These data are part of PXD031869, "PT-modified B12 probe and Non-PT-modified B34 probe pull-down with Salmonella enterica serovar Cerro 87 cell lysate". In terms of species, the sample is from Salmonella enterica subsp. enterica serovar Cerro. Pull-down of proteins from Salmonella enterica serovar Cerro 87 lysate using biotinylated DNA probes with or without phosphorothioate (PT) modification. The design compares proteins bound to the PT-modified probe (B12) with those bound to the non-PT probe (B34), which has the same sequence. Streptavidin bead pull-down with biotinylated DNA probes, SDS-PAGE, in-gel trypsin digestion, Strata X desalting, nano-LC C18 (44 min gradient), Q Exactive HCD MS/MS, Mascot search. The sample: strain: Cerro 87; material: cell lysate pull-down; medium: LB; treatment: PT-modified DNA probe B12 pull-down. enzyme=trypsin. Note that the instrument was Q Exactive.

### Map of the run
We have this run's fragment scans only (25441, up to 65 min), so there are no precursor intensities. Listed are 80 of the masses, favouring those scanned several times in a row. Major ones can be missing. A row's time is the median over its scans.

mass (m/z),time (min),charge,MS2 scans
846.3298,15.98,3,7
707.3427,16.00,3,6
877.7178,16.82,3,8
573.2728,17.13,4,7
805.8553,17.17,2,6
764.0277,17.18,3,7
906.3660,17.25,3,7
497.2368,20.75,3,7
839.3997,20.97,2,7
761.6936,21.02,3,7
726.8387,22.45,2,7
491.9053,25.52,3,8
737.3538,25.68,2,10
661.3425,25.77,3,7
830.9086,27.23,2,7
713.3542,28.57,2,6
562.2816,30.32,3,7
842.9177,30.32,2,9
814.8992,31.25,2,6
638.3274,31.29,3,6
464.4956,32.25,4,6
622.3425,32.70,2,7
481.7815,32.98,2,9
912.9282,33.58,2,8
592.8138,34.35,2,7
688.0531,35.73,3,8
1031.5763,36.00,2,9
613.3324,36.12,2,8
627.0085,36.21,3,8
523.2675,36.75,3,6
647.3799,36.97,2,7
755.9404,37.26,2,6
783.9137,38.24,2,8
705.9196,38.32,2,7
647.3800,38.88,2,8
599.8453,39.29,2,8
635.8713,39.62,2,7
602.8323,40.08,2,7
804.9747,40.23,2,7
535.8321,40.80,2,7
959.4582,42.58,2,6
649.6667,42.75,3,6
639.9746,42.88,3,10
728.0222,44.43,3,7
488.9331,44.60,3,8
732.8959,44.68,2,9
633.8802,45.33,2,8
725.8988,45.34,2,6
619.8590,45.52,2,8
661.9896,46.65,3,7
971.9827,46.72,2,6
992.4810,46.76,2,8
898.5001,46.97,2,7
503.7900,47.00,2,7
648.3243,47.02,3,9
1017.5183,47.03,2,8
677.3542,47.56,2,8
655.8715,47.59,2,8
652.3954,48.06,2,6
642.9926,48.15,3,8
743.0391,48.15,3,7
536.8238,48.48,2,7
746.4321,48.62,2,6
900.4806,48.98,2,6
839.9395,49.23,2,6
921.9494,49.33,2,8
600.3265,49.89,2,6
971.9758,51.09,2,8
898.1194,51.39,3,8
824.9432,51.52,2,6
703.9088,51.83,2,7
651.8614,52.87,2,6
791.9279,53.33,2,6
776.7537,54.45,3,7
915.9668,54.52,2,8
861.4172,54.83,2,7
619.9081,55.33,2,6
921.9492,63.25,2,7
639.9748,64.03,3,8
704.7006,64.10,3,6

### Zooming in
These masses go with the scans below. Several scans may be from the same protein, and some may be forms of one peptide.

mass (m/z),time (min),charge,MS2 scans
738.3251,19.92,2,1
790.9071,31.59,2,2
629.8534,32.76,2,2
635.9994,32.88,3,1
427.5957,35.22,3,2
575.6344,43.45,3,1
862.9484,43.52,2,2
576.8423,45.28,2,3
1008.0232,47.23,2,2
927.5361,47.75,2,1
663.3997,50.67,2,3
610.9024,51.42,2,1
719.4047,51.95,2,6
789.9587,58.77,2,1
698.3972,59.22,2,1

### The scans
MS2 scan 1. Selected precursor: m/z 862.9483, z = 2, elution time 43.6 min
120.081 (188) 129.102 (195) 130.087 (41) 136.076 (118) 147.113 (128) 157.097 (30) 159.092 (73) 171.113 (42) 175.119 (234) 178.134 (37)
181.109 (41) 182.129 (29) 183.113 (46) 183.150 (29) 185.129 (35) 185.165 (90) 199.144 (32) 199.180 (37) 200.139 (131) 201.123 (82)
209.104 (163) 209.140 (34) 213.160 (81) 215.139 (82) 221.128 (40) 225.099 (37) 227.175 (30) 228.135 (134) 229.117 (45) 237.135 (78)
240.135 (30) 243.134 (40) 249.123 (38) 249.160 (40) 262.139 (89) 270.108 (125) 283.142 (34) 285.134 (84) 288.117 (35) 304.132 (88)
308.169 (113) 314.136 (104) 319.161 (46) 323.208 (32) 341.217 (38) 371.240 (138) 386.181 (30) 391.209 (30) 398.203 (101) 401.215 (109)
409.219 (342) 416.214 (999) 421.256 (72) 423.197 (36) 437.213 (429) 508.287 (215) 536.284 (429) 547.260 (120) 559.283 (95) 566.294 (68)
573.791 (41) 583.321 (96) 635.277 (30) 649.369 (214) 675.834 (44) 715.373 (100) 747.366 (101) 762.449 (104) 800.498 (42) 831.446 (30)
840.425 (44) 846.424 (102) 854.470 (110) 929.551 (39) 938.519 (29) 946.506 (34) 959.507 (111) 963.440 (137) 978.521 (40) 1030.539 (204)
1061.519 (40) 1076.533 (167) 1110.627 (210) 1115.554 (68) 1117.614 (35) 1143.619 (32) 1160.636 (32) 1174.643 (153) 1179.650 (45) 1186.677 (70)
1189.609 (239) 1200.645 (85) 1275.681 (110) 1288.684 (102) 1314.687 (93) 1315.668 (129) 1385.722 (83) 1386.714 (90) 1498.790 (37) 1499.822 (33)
Assigned peaks:
- y4, 416.214
- b4, 437.213
- b5, 536.284
- a4, 409.219
- y11, 1189.609
- a5, 508.287
- b6, 649.369
- y1-18, 129.102
- y10, 1076.533
- y9, 963.440
- y1, 147.113
- internal PGD, 270.108
- y5, 547.260
- internal AHV, 308.169
- b7, 762.449
- y12, 1288.684
- y4-18, 398.203
- y7, 747.366
- y2, 262.139
- a2, 201.123
- internal AHVL, 421.256
- y3, 319.161
- b2, 229.117
- y1-17, 130.087
- b9, 978.521
- internal DAHV, 423.197
- b11-18, 1160.636
Shortlist:
  LDAHVLITDLSMPGDK - 99%

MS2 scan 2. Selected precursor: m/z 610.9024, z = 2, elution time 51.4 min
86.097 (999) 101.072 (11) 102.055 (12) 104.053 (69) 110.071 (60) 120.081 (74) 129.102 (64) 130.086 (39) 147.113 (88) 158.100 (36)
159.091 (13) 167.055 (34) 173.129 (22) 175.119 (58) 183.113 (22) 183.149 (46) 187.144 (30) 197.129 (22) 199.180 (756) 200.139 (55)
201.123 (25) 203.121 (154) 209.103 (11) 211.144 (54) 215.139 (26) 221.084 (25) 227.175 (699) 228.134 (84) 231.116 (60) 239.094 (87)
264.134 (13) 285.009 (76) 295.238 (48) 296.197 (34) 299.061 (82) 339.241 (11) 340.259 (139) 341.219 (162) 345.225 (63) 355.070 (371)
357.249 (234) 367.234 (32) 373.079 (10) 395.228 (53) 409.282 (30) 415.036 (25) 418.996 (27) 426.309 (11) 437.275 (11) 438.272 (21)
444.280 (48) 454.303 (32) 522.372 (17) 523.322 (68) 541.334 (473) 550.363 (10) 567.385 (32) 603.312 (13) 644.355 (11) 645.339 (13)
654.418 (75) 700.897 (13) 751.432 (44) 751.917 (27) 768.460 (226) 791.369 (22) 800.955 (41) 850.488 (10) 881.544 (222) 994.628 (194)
Assigned peaks:
- Imm-L/I, 86.097
- a2, 199.180
- b2, 227.175
- y5, 541.334
- y3, 357.249
- y7, 768.460
- y8, 881.544
- y9, 994.628
- internal LLN, 341.219
- b3, 340.259
- y1, 147.113
- internal LN, 228.134
- y6, 654.418
- y5-18, 523.322
- y1-18, 129.102
- internal LN-28, 200.139
- internal IP, 211.144
- internal IPSP, 395.228
- y4, 444.280
- internal IP-28, 183.149
- y7-17, 751.432
- y1-17, 130.086
- internal LLLN, 454.303
- b5, 567.385
- internal LNIP, 438.272
- y3-18, 339.241
- b5-17, 550.363
Shortlist:
  LLLLNIPSPIK - 99%

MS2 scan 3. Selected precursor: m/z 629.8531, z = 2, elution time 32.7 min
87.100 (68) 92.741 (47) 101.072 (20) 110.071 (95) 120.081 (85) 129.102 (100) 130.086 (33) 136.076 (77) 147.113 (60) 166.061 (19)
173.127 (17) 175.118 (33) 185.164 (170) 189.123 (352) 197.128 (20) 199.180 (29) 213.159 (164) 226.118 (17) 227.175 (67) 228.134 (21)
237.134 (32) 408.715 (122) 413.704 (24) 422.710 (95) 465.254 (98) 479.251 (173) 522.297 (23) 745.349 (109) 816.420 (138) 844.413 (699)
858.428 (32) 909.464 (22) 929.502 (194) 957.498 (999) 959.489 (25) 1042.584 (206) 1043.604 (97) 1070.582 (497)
Assigned peaks: no ion series assigned
Shortlist: not identified

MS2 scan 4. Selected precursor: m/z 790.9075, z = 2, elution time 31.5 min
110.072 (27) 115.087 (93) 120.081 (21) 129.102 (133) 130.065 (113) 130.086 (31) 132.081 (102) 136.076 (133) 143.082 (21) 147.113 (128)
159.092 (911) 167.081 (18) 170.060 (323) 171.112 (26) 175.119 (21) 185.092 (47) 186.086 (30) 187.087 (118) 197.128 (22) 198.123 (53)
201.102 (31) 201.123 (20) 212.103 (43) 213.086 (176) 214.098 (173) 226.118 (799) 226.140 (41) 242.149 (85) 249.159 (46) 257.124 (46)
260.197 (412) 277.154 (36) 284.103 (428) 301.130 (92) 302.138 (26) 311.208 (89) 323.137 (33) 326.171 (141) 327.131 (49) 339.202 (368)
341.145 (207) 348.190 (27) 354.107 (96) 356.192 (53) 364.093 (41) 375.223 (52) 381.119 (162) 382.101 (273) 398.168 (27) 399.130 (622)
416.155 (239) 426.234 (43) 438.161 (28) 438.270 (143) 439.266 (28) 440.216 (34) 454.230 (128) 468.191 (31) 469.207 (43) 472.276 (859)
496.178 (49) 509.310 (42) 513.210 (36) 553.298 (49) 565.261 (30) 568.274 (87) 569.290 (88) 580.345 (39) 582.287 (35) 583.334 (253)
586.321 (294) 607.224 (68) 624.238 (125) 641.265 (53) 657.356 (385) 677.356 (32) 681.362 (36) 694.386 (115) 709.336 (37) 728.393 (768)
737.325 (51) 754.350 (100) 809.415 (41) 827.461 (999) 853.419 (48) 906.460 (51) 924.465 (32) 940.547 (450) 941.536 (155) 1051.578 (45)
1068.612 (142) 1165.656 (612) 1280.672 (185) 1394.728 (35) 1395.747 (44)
Assigned peaks: no ion series assigned
Shortlist: no peptide assigned

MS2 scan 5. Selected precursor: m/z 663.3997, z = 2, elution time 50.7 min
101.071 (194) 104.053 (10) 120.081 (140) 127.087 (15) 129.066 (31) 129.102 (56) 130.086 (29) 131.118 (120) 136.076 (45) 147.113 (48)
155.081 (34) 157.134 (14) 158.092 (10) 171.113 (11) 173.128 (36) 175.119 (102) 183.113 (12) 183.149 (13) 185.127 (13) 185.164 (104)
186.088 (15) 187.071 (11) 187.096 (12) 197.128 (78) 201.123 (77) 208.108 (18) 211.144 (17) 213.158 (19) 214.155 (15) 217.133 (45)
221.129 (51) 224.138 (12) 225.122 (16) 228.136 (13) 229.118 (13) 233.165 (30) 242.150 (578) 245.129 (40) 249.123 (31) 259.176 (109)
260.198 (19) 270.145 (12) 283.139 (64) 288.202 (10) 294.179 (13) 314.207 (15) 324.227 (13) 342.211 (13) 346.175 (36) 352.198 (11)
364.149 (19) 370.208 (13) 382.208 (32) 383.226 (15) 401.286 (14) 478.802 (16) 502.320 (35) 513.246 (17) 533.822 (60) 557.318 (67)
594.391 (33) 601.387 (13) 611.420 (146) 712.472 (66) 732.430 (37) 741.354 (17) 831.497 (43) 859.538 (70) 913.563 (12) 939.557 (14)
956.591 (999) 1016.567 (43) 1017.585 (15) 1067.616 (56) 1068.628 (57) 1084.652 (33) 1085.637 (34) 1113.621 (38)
Assigned peaks:
- y8, 956.591
- b3, 242.150
- a2, 101.071
- y5, 611.420
- Imm-F, 120.081
- y1, 175.119
- y7, 859.538
- y6, 712.472
- y9-18(2+), 533.822
- y9-17 M+1, 1068.628
- y9-17, 1067.616
- internal FT-28, 221.129
- internal PF-28, 217.133
- internal PF, 245.129
- internal PFT, 346.175
- y5-17, 594.391
- y9, 1084.652
- internal FT, 249.123
- b2, 129.066
- internal PL, 211.144
- y8(2+), 478.802
- a3, 214.155
- internal AL-28, 157.134
- y8-17, 939.557
- y3, 401.286
- internal PLL, 324.227
- a4, 342.211
- internal AL, 185.127
- internal PL-28, 183.149
- b4, 370.208
- b3-18, 224.138
- b4-18, 352.198
- y1-17, 158.092
- y2, 288.202
Shortlist:
  GALQPFTPLLLR - 99%

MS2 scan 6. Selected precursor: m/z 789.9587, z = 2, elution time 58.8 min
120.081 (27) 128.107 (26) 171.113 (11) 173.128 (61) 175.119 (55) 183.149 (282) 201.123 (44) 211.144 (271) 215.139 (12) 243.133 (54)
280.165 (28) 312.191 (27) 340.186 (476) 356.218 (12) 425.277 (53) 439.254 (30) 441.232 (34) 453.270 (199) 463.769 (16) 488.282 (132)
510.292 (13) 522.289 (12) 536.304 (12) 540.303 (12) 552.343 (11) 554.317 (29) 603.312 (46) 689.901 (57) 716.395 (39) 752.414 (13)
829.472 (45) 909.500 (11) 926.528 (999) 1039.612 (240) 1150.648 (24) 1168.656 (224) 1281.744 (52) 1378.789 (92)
Assigned peaks:
- y8, 926.528
- internal PLE, 340.186
- internal PL-28, 183.149
- internal PL, 211.144
- y9, 1039.612
- y10, 1168.656
- internal PLEL, 453.270
- y4, 488.282
- y12, 1378.789
- a2, 173.128
- y12(2+), 689.901
- y1, 175.119
- internal LE, 243.133
- y11, 1281.744
- y5, 603.312
- y7, 829.472
- b2, 201.123
- y6, 716.395
- internal TPLE, 441.232
- internal PLLD, 439.254
- b3-18, 280.165
- internal TPL, 312.191
- y10-18, 1150.648
- y8(2+), 463.769
- internal PLLDA, 510.292
- b5-18, 522.289
- b5, 540.303
- internal LEL, 356.218
- internal LE-28, 215.139
- y8-17, 909.500
Shortlist:
  VTPLELPLLDALER - 99%

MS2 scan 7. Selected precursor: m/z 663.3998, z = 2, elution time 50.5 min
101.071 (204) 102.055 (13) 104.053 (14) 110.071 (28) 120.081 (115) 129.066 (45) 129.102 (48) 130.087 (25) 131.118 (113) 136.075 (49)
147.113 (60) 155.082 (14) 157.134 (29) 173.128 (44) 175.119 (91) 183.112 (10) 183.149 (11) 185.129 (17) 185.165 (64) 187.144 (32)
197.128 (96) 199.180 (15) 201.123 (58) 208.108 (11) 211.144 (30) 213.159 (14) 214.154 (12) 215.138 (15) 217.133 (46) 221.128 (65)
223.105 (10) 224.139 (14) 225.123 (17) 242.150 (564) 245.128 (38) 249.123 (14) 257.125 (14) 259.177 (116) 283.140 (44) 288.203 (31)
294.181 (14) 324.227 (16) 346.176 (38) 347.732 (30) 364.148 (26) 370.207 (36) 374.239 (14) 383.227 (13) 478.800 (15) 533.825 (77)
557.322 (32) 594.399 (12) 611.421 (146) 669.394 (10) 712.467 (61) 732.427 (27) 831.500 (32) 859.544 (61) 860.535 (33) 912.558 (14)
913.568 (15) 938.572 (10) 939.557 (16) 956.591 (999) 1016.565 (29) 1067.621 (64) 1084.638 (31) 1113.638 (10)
The same precursor as scan 5 and at about the same time. Recurring here: scan 5's b4, y1, y2, y5, y6, y7, y8 and y8(2+).
Assigned peaks:
- y8, 956.591
- b3, 242.150
- a2, 101.071
- y5, 611.421
- Imm-F, 120.081
- y1, 175.119
- y9-18(2+), 533.825
- internal FT-28, 221.128
- y9-17, 1067.621
- y6, 712.467
- y7, 859.544
- internal PF-28, 217.133
- b2, 129.066
- internal PF, 245.128
- internal PFT, 346.176
- b4, 370.207
- y2, 288.203
- internal PL, 211.144
- y6-18(2+), 347.732
- internal AL-28, 157.134
- internal AL, 185.129
- internal PLL, 324.227
- y8-17, 939.557
- y8(2+), 478.800
- b3-18, 224.139
- internal FT, 249.123
- a3, 214.154
- y5-17, 594.399
- internal PL-28, 183.149
- y8-18, 938.572
- internal PFTPLL, 669.394
Shortlist:
  GALQPFTPLLLR - 99%

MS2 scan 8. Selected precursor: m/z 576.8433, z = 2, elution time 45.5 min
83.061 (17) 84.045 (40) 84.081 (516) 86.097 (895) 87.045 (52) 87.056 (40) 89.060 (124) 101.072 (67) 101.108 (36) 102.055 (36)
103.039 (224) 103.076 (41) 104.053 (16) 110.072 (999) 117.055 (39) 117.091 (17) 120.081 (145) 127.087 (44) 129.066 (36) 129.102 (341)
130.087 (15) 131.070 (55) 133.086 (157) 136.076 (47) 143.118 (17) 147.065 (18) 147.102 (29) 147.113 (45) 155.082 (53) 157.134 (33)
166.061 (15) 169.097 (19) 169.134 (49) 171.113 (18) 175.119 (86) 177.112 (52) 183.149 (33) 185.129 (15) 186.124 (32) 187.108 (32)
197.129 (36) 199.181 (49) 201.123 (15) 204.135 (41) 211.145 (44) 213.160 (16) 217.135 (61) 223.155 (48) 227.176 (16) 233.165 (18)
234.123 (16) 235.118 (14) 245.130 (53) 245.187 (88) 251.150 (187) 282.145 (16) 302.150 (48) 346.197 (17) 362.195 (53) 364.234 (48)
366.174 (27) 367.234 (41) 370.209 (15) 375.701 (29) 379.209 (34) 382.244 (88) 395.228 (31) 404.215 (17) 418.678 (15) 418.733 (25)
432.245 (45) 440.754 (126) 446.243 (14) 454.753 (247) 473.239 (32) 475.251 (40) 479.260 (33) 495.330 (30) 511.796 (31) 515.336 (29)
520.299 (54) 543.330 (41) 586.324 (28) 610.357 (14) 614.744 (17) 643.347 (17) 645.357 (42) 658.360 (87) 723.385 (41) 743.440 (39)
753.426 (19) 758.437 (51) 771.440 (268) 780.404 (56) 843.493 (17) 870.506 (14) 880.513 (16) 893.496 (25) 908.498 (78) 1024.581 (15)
Assigned peaks:
- Imm-H, 110.072
- Imm-L/I, 86.097
- Imm-K-17, 84.081
- b7, 771.440
- b8(2+), 454.753
- internal LH, 251.150
- Imm-F, 120.081
- y3, 382.244
- y2, 245.187
- b6, 658.360
- b8, 908.498
- internal PF-28, 217.135
- internal PF, 245.130
- internal GP, 155.082
- y3-18, 364.234
- internal LH-28, 223.155
- internal GPF, 302.150
- internal GP-28, 127.087
- internal PFIDLH, 723.385
- b5, 543.330
- a1, 101.108
- internal IDLH, 479.260
- b2, 186.124
- internal PFID, 473.239
- y4, 495.330
- a5, 515.336
- internal PFIDL, 586.324
- b2-17, 169.097
- b7-18, 753.426
- y2-18, 227.176
- y9, 1024.581
- b8-17(2+), 446.243
- y7, 870.506
- y5, 610.357
Shortlist:
  KGPFIDLHLL - 99%

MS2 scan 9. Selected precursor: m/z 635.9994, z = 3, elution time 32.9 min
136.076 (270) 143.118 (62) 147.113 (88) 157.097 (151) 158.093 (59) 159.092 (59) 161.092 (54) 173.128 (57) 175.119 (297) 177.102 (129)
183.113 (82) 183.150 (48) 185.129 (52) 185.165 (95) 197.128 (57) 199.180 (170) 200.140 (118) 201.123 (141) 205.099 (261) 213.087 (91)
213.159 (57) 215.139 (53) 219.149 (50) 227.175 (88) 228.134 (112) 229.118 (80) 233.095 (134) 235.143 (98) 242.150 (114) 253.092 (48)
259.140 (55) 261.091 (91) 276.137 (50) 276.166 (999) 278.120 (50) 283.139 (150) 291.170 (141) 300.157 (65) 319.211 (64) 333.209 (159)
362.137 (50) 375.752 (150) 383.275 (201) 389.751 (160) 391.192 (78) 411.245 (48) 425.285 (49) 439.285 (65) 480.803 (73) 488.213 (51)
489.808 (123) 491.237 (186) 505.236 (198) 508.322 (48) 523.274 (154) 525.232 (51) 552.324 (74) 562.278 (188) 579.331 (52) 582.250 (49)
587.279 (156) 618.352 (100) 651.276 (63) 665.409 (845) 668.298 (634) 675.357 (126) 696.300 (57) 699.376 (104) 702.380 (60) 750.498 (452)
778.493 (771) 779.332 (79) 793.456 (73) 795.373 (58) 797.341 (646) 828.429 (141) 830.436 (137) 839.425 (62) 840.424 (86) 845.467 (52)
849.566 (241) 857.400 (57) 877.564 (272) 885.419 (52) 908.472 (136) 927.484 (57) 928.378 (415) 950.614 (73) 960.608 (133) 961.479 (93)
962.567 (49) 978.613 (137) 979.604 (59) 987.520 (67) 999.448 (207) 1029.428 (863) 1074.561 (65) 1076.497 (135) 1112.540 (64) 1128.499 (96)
Assigned peaks: no ion series assigned
Shortlist: unidentified

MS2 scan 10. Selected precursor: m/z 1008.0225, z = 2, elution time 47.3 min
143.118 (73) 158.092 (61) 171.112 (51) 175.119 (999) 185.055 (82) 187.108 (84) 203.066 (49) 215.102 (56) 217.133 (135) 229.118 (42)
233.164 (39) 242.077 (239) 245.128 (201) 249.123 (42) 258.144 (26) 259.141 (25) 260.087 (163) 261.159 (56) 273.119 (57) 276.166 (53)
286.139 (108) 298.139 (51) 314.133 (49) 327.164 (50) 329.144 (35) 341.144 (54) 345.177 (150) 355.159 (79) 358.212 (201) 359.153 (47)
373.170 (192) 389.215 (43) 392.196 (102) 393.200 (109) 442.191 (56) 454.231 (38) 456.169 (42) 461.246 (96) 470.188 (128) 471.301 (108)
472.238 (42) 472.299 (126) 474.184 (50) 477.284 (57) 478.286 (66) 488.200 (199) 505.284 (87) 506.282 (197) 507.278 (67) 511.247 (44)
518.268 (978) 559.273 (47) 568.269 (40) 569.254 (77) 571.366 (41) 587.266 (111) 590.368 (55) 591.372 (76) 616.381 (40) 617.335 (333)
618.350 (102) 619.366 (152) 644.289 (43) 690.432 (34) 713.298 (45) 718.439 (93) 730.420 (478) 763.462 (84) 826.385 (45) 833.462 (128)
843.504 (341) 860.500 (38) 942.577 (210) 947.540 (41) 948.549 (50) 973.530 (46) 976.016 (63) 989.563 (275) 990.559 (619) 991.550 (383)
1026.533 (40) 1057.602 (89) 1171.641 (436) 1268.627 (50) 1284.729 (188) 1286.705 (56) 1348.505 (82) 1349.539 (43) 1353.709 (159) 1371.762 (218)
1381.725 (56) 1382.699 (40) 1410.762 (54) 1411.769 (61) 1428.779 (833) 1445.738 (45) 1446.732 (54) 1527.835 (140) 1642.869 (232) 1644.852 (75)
Assigned peaks: no ion series assigned
Shortlist: unidentified

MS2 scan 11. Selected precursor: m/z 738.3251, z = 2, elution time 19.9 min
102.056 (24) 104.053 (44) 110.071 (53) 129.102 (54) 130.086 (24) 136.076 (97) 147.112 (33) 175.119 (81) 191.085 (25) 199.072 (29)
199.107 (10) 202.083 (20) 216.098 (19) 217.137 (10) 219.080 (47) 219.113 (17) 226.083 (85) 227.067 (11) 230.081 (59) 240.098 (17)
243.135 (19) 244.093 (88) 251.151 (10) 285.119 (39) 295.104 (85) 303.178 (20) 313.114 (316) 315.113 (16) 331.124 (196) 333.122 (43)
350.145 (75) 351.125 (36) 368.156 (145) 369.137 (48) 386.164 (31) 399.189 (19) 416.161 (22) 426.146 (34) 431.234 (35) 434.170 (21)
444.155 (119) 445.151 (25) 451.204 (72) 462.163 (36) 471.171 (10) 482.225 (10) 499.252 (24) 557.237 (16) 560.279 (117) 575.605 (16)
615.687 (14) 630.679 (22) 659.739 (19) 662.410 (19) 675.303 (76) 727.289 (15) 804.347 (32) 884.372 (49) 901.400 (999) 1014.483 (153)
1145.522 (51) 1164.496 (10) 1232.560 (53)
Assigned peaks:
- y7, 901.400
- b3-18, 313.114
- b3, 331.124
- y8, 1014.483
- internal EQQ-18, 368.156
- b4-18, 444.155
- y4, 560.279
- b2, 244.093
- b2-18, 226.083
- y1, 175.119
- y5, 675.303
- y7(2+), 451.204
- y10, 1232.560
- y9, 1145.522
- y7-17, 884.372
- internal SM, 219.080
- Imm-M, 104.053
- internal NSM, 333.122
- b4, 462.163
- y3, 431.234
- y6, 804.347
- internal EQQ, 386.164
- internal SM-28, 191.085
- a1, 102.056
- a4, 434.170
- y2, 303.178
- internal NS, 202.083
- a2, 216.098
- b5-18, 557.237
- internal NSM-18, 315.113
- internal PEDEQQ, 727.289
- b2-17, 227.067
- internal PEDE, 471.171
Shortlist:
  ENSMLPEDEQQR - 99%

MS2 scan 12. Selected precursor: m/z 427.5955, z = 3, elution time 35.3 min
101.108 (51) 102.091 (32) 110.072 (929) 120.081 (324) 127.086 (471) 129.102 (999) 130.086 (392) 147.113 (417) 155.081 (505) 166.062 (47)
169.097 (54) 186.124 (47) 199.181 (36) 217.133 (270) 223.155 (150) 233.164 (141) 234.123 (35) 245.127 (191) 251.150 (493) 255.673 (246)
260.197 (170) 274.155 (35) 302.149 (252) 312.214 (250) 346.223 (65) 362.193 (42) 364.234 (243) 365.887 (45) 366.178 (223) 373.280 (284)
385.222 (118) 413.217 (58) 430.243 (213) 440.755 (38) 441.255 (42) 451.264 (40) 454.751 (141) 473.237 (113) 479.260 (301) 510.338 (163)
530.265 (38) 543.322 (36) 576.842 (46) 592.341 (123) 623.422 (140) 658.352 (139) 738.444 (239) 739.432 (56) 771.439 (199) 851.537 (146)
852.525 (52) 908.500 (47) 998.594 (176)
Compared with scan 8, this peptide measures about 128.09 Da heavier. Recurring here: scan 8's b2, b5, b6, b7, b8 and b8(2+). Moved by the same mass: that scan's y2 to 373.280 (y3 here), y3 to 510.338 (y4 here), y4 to 623.422 (y5 here), y5 to 738.444 (y6 here), y7 to 998.594 (y8 here).
Assigned peaks:
- y1-18, 129.102
- Imm-H, 110.072
- internal GP, 155.081
- internal LH, 251.150
- internal GP-28, 127.086
- y1, 147.113
- y1-17, 130.086
- Imm-F, 120.081
- internal IDLH, 479.260
- y3, 373.280
- internal PF-28, 217.133
- internal GPF, 302.149
- y5(2+), 312.214
- y4(2+), 255.673
- internal LHL, 364.234
- y6, 738.444
- internal DLH, 366.178
- b4, 430.243
- b7, 771.439
- internal PF, 245.127
- y8, 998.594
- y2, 260.197
- y4, 510.338
- internal LH-28, 223.155
- y7, 851.537
- b8(2+), 454.751
- y5, 623.422
- b6, 658.352
- internal PFID, 473.237
- b4-17, 413.217
- b2-17, 169.097
- a1, 101.108
- b8, 908.500
- b2, 186.124
- y10(2+), 576.842
- y9(3+), 365.887
- b5, 543.322
Shortlist:
  KGPFIDLHLLK - 99%

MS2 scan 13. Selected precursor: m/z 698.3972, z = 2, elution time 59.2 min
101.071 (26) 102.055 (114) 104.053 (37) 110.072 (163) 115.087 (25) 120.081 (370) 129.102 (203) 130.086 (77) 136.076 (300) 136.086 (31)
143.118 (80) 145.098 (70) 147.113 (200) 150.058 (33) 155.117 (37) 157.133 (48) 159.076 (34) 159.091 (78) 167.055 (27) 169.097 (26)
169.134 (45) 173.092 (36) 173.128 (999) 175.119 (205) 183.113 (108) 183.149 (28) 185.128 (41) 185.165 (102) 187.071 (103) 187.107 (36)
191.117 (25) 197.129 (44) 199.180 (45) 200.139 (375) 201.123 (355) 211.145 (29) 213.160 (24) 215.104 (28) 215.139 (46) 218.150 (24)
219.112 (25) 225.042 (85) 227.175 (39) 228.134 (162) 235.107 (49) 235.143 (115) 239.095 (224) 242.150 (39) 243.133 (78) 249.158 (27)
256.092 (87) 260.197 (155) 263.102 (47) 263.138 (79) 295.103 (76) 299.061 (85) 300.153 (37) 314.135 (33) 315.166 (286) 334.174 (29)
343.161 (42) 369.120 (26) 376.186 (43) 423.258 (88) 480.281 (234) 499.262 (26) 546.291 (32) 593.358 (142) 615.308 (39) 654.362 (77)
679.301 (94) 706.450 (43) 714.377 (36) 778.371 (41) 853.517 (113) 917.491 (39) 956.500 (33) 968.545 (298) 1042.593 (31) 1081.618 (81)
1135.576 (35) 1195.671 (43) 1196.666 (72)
Assigned peaks:
- a2, 173.128
- internal LN-28, 200.139
- Imm-F, 120.081
- b2, 201.123
- Imm-Y, 136.076
- y8, 968.545
- b3, 315.166
- y4, 480.281
- y1-18, 129.102
- y1, 147.113
- internal LN, 228.134
- y2, 260.197
- y7, 853.517
- b2-18, 183.113
- y3, 423.258
- y9, 1081.618
- y1-17, 130.086
- internal DF-28, 235.107
- internal DF, 263.102
- internal LL-28, 199.180
- y6, 706.450
- y10, 1195.671
- internal IDF, 376.186
- internal NID, 343.161
- internal LL, 227.175
- b9-17, 956.500
- internal LGY, 334.174
Shortlist:
  SLNIDFLLGYLK - 99%

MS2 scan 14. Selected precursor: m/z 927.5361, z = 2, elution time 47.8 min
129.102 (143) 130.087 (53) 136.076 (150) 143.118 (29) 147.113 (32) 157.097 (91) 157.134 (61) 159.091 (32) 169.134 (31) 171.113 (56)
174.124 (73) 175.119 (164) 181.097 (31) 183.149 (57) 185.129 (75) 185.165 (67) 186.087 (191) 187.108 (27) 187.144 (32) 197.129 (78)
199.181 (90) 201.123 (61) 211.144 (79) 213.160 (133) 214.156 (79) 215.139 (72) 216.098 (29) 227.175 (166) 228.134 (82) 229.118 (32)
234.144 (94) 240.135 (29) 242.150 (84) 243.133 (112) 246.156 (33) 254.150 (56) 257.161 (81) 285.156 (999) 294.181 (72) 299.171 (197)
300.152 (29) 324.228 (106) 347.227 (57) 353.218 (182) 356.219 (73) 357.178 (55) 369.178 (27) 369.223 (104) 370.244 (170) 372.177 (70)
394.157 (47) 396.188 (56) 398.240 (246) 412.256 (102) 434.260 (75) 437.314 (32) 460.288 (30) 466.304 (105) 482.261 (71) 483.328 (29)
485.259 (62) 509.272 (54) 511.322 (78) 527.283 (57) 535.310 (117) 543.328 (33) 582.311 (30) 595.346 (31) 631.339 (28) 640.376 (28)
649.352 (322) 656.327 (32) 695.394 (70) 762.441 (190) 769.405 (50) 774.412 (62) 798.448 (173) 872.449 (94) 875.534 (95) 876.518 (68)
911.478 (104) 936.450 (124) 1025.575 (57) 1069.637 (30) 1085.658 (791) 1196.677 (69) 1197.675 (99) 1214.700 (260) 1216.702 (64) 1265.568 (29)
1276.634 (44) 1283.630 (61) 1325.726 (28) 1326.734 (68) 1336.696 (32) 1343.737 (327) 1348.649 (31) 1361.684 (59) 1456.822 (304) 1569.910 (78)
Assigned peaks:
- b3, 285.156
- y10, 1085.658
- y12, 1343.737
- y6, 649.352
- y13, 1456.822
- y11, 1214.700
- b4, 398.240
- internal GQI, 299.171
- internal GQ, 186.087
- y7, 762.441
- a4, 370.244
- internal IL, 227.175
- a2, 129.102
- y5, 535.310
- internal LE, 243.133
- internal PLL, 324.228
- internal GQIL, 412.256
- y11-17, 1197.675
- y2, 234.144
- b2, 157.097
- internal IL-28, 199.181
- internal QI, 242.150
- internal IN, 228.134
- a3, 257.161
- internal QI-28, 214.156
- internal PL, 211.144
- b5, 511.322
- y14, 1569.910
- y4, 434.260
- internal ILE, 356.219
- internal LE-28, 215.139
- internal LEE, 372.177
- y11-18, 1196.677
- y12-17, 1326.734
- internal ILEE, 485.259
- internal SL, 201.123
- y3, 347.227
- internal PL-28, 183.149
- y1-17, 130.087
- b7, 769.405
- y10(2+), 543.328
- internal PLLI, 437.314
- y1, 147.113
- a5, 483.328
- internal NT, 216.098
- b6, 640.376
- y6-18, 631.339
- y12-18, 1325.726
Shortlist:
  VGQILEEPLLINTSLSK - 99%

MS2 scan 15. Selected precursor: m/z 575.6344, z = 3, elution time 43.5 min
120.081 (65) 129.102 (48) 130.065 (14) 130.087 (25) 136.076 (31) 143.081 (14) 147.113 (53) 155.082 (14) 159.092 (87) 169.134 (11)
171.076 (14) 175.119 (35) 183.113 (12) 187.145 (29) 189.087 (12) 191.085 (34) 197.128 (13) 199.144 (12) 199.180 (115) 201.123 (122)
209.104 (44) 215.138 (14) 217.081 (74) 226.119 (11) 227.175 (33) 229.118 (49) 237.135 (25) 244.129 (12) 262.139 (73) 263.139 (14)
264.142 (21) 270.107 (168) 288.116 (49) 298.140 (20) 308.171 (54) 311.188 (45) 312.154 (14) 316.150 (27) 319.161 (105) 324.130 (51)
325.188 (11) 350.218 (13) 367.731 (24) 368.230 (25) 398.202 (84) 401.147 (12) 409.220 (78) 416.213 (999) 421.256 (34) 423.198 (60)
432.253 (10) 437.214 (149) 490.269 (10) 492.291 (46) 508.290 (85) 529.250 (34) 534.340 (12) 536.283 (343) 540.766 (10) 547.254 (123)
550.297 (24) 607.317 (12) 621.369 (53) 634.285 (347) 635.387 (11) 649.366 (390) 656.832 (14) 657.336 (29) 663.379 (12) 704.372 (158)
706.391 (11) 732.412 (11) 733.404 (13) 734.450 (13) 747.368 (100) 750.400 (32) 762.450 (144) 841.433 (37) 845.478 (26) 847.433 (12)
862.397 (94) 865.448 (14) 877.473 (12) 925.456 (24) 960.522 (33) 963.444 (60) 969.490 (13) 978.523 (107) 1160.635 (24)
The same neutral mass as scan 1, at another charge and at about the same time. Shared peaks include scan 1's b9, y1, y2, y3, y4, y5, y7 and y9.
Assigned peaks:
- y4, 416.213
- b6, 649.366
- y6, 634.285
- b5, 536.283
- internal PGD, 270.107
- y13-18(2+), 704.372
- b4, 437.214
- b7, 762.450
- y5, 547.254
- a2, 201.123
- internal LI-28, 199.180
- b9, 978.523
- y3, 319.161
- y7, 747.368
- y8, 862.397
- a5, 508.290
- y4-18, 398.202
- a4, 409.220
- internal TD, 217.081
- y2, 262.139
- y9, 963.444
- internal DAHV, 423.198
- internal AHV, 308.171
- a6, 621.369
- y1, 147.113
- internal DAH, 324.130
- b2, 229.118
- y1-18, 129.102
- internal AH, 209.104
- internal AHVL, 421.256
- internal LI, 227.175
- b9-18, 960.522
- internal IT-28, 187.145
- internal DLS, 316.150
- internal HV, 237.135
- y1-17, 130.087
- b11-18, 1160.635
- internal DLS-18, 298.140
- internal IT, 215.138
- internal PG, 155.082
- internal IT-18, 197.128
- a7, 734.450
- internal HVL, 350.218
- internal MPGD, 401.147
- y2-18, 244.129
- internal TD-28, 189.087
- b6(2+), 325.188
- b8(2+), 432.253
Shortlist:
  LDAHVLITDLSMPGDK - 99%

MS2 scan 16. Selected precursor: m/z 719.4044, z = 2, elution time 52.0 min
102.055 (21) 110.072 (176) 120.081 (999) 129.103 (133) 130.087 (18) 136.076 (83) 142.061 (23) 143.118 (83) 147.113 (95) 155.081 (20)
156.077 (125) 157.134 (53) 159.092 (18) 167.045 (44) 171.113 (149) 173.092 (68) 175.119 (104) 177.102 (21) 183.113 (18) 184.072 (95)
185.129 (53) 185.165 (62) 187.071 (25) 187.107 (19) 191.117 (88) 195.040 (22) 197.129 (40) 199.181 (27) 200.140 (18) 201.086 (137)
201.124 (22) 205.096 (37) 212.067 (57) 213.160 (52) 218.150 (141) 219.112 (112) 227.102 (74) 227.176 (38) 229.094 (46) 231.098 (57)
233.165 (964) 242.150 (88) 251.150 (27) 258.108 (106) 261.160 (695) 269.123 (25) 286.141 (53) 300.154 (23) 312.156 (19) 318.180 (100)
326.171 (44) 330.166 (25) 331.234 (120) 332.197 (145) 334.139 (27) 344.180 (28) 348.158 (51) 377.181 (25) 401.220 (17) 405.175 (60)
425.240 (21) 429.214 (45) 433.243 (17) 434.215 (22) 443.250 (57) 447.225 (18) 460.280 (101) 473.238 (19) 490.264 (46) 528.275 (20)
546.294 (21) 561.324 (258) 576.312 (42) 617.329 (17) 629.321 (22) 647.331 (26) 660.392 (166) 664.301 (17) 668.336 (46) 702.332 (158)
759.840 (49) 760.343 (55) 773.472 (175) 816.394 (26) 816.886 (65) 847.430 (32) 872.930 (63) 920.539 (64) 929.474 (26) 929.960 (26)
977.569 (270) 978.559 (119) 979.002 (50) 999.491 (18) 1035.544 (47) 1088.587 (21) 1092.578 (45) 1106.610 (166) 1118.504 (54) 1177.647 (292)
Assigned peaks:
- Imm-F, 120.081
- a2, 233.165
- b2, 261.160
- y11, 1177.647
- y9, 977.569
- y5, 561.324
- y7, 773.472
- y10, 1106.610
- y6, 660.392
- b3, 332.197
- y2, 218.150
- internal AE, 201.086
- y1-18, 129.103
- y3, 331.234
- internal FA, 219.112
- internal AEG, 258.108
- y4, 460.280
- internal GFL, 318.180
- y1, 147.113
- internal FA-28, 191.117
- internal AE-28, 173.092
- y8, 920.539
- internal LV-28, 185.165
- internal FAEG, 405.175
- internal TE, 231.098
- y4-17, 443.250
- internal IA, 185.129
- internal IA-28, 157.134
- internal LV, 213.160
- internal FAE, 348.158
- internal TEI-18, 326.171
- internal GF, 205.096
- internal TEI, 344.180
- internal EGF, 334.139
- internal VTE, 330.166
- internal EG, 187.071
- y2-17, 201.124
- Imm-E, 102.055
- internal GF-28, 177.102
- internal VTE-18, 312.156
- y1-17, 130.087
- internal EGFL, 447.225
- y2-18, 200.140
Shortlist:
  LFAEGFLVTEIAK - 99%

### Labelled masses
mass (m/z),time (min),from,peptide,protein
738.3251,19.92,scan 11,ENSMLPEDEQQR,trmH
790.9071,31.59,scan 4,not assigned,-
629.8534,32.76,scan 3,not assigned,-
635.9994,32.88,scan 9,not assigned,-
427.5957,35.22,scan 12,KGPFIDLHLLK,rpsS
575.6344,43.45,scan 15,LDAHVLITDLSMPGDK,rcsB
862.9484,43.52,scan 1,LDAHVLITDLSMPGDK,rcsB
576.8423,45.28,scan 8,KGPFIDLHLL,rpsS
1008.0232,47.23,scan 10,not assigned,-
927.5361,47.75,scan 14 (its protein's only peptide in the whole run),VGQILEEPLLINTSLSK,dppF (rests on one peptide)
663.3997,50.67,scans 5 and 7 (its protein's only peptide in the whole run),GALQPFTPLLLR,recO (rests on one peptide)
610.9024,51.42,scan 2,LLLLNIPSPIK,hrpA
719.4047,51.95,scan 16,LFAEGFLVTEIAK,rcsB
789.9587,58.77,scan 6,VTPLELPLLDALER,hrpA
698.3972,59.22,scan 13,SLNIDFLLGYLK,hrpA

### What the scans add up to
- Scans 1, 15 and 16: 2 peptides of Transcriptional regulatory protein RcsB (rcsB, P58663). These scans cover residues 48-63 and 161-173 of its 216 residues.
- Scans 2, 6 and 13: 3 peptides of RNA helicase (hrpA, A0A2T9QFI1). These scans cover residues 203-214, 932-945 and 1073-1083 of its 1300 residues.
- Scans 8 and 12: 2 peptides of Small ribosomal subunit protein uS19 (rpsS, P66491). These scans cover residues 7-17 of its 92 residues.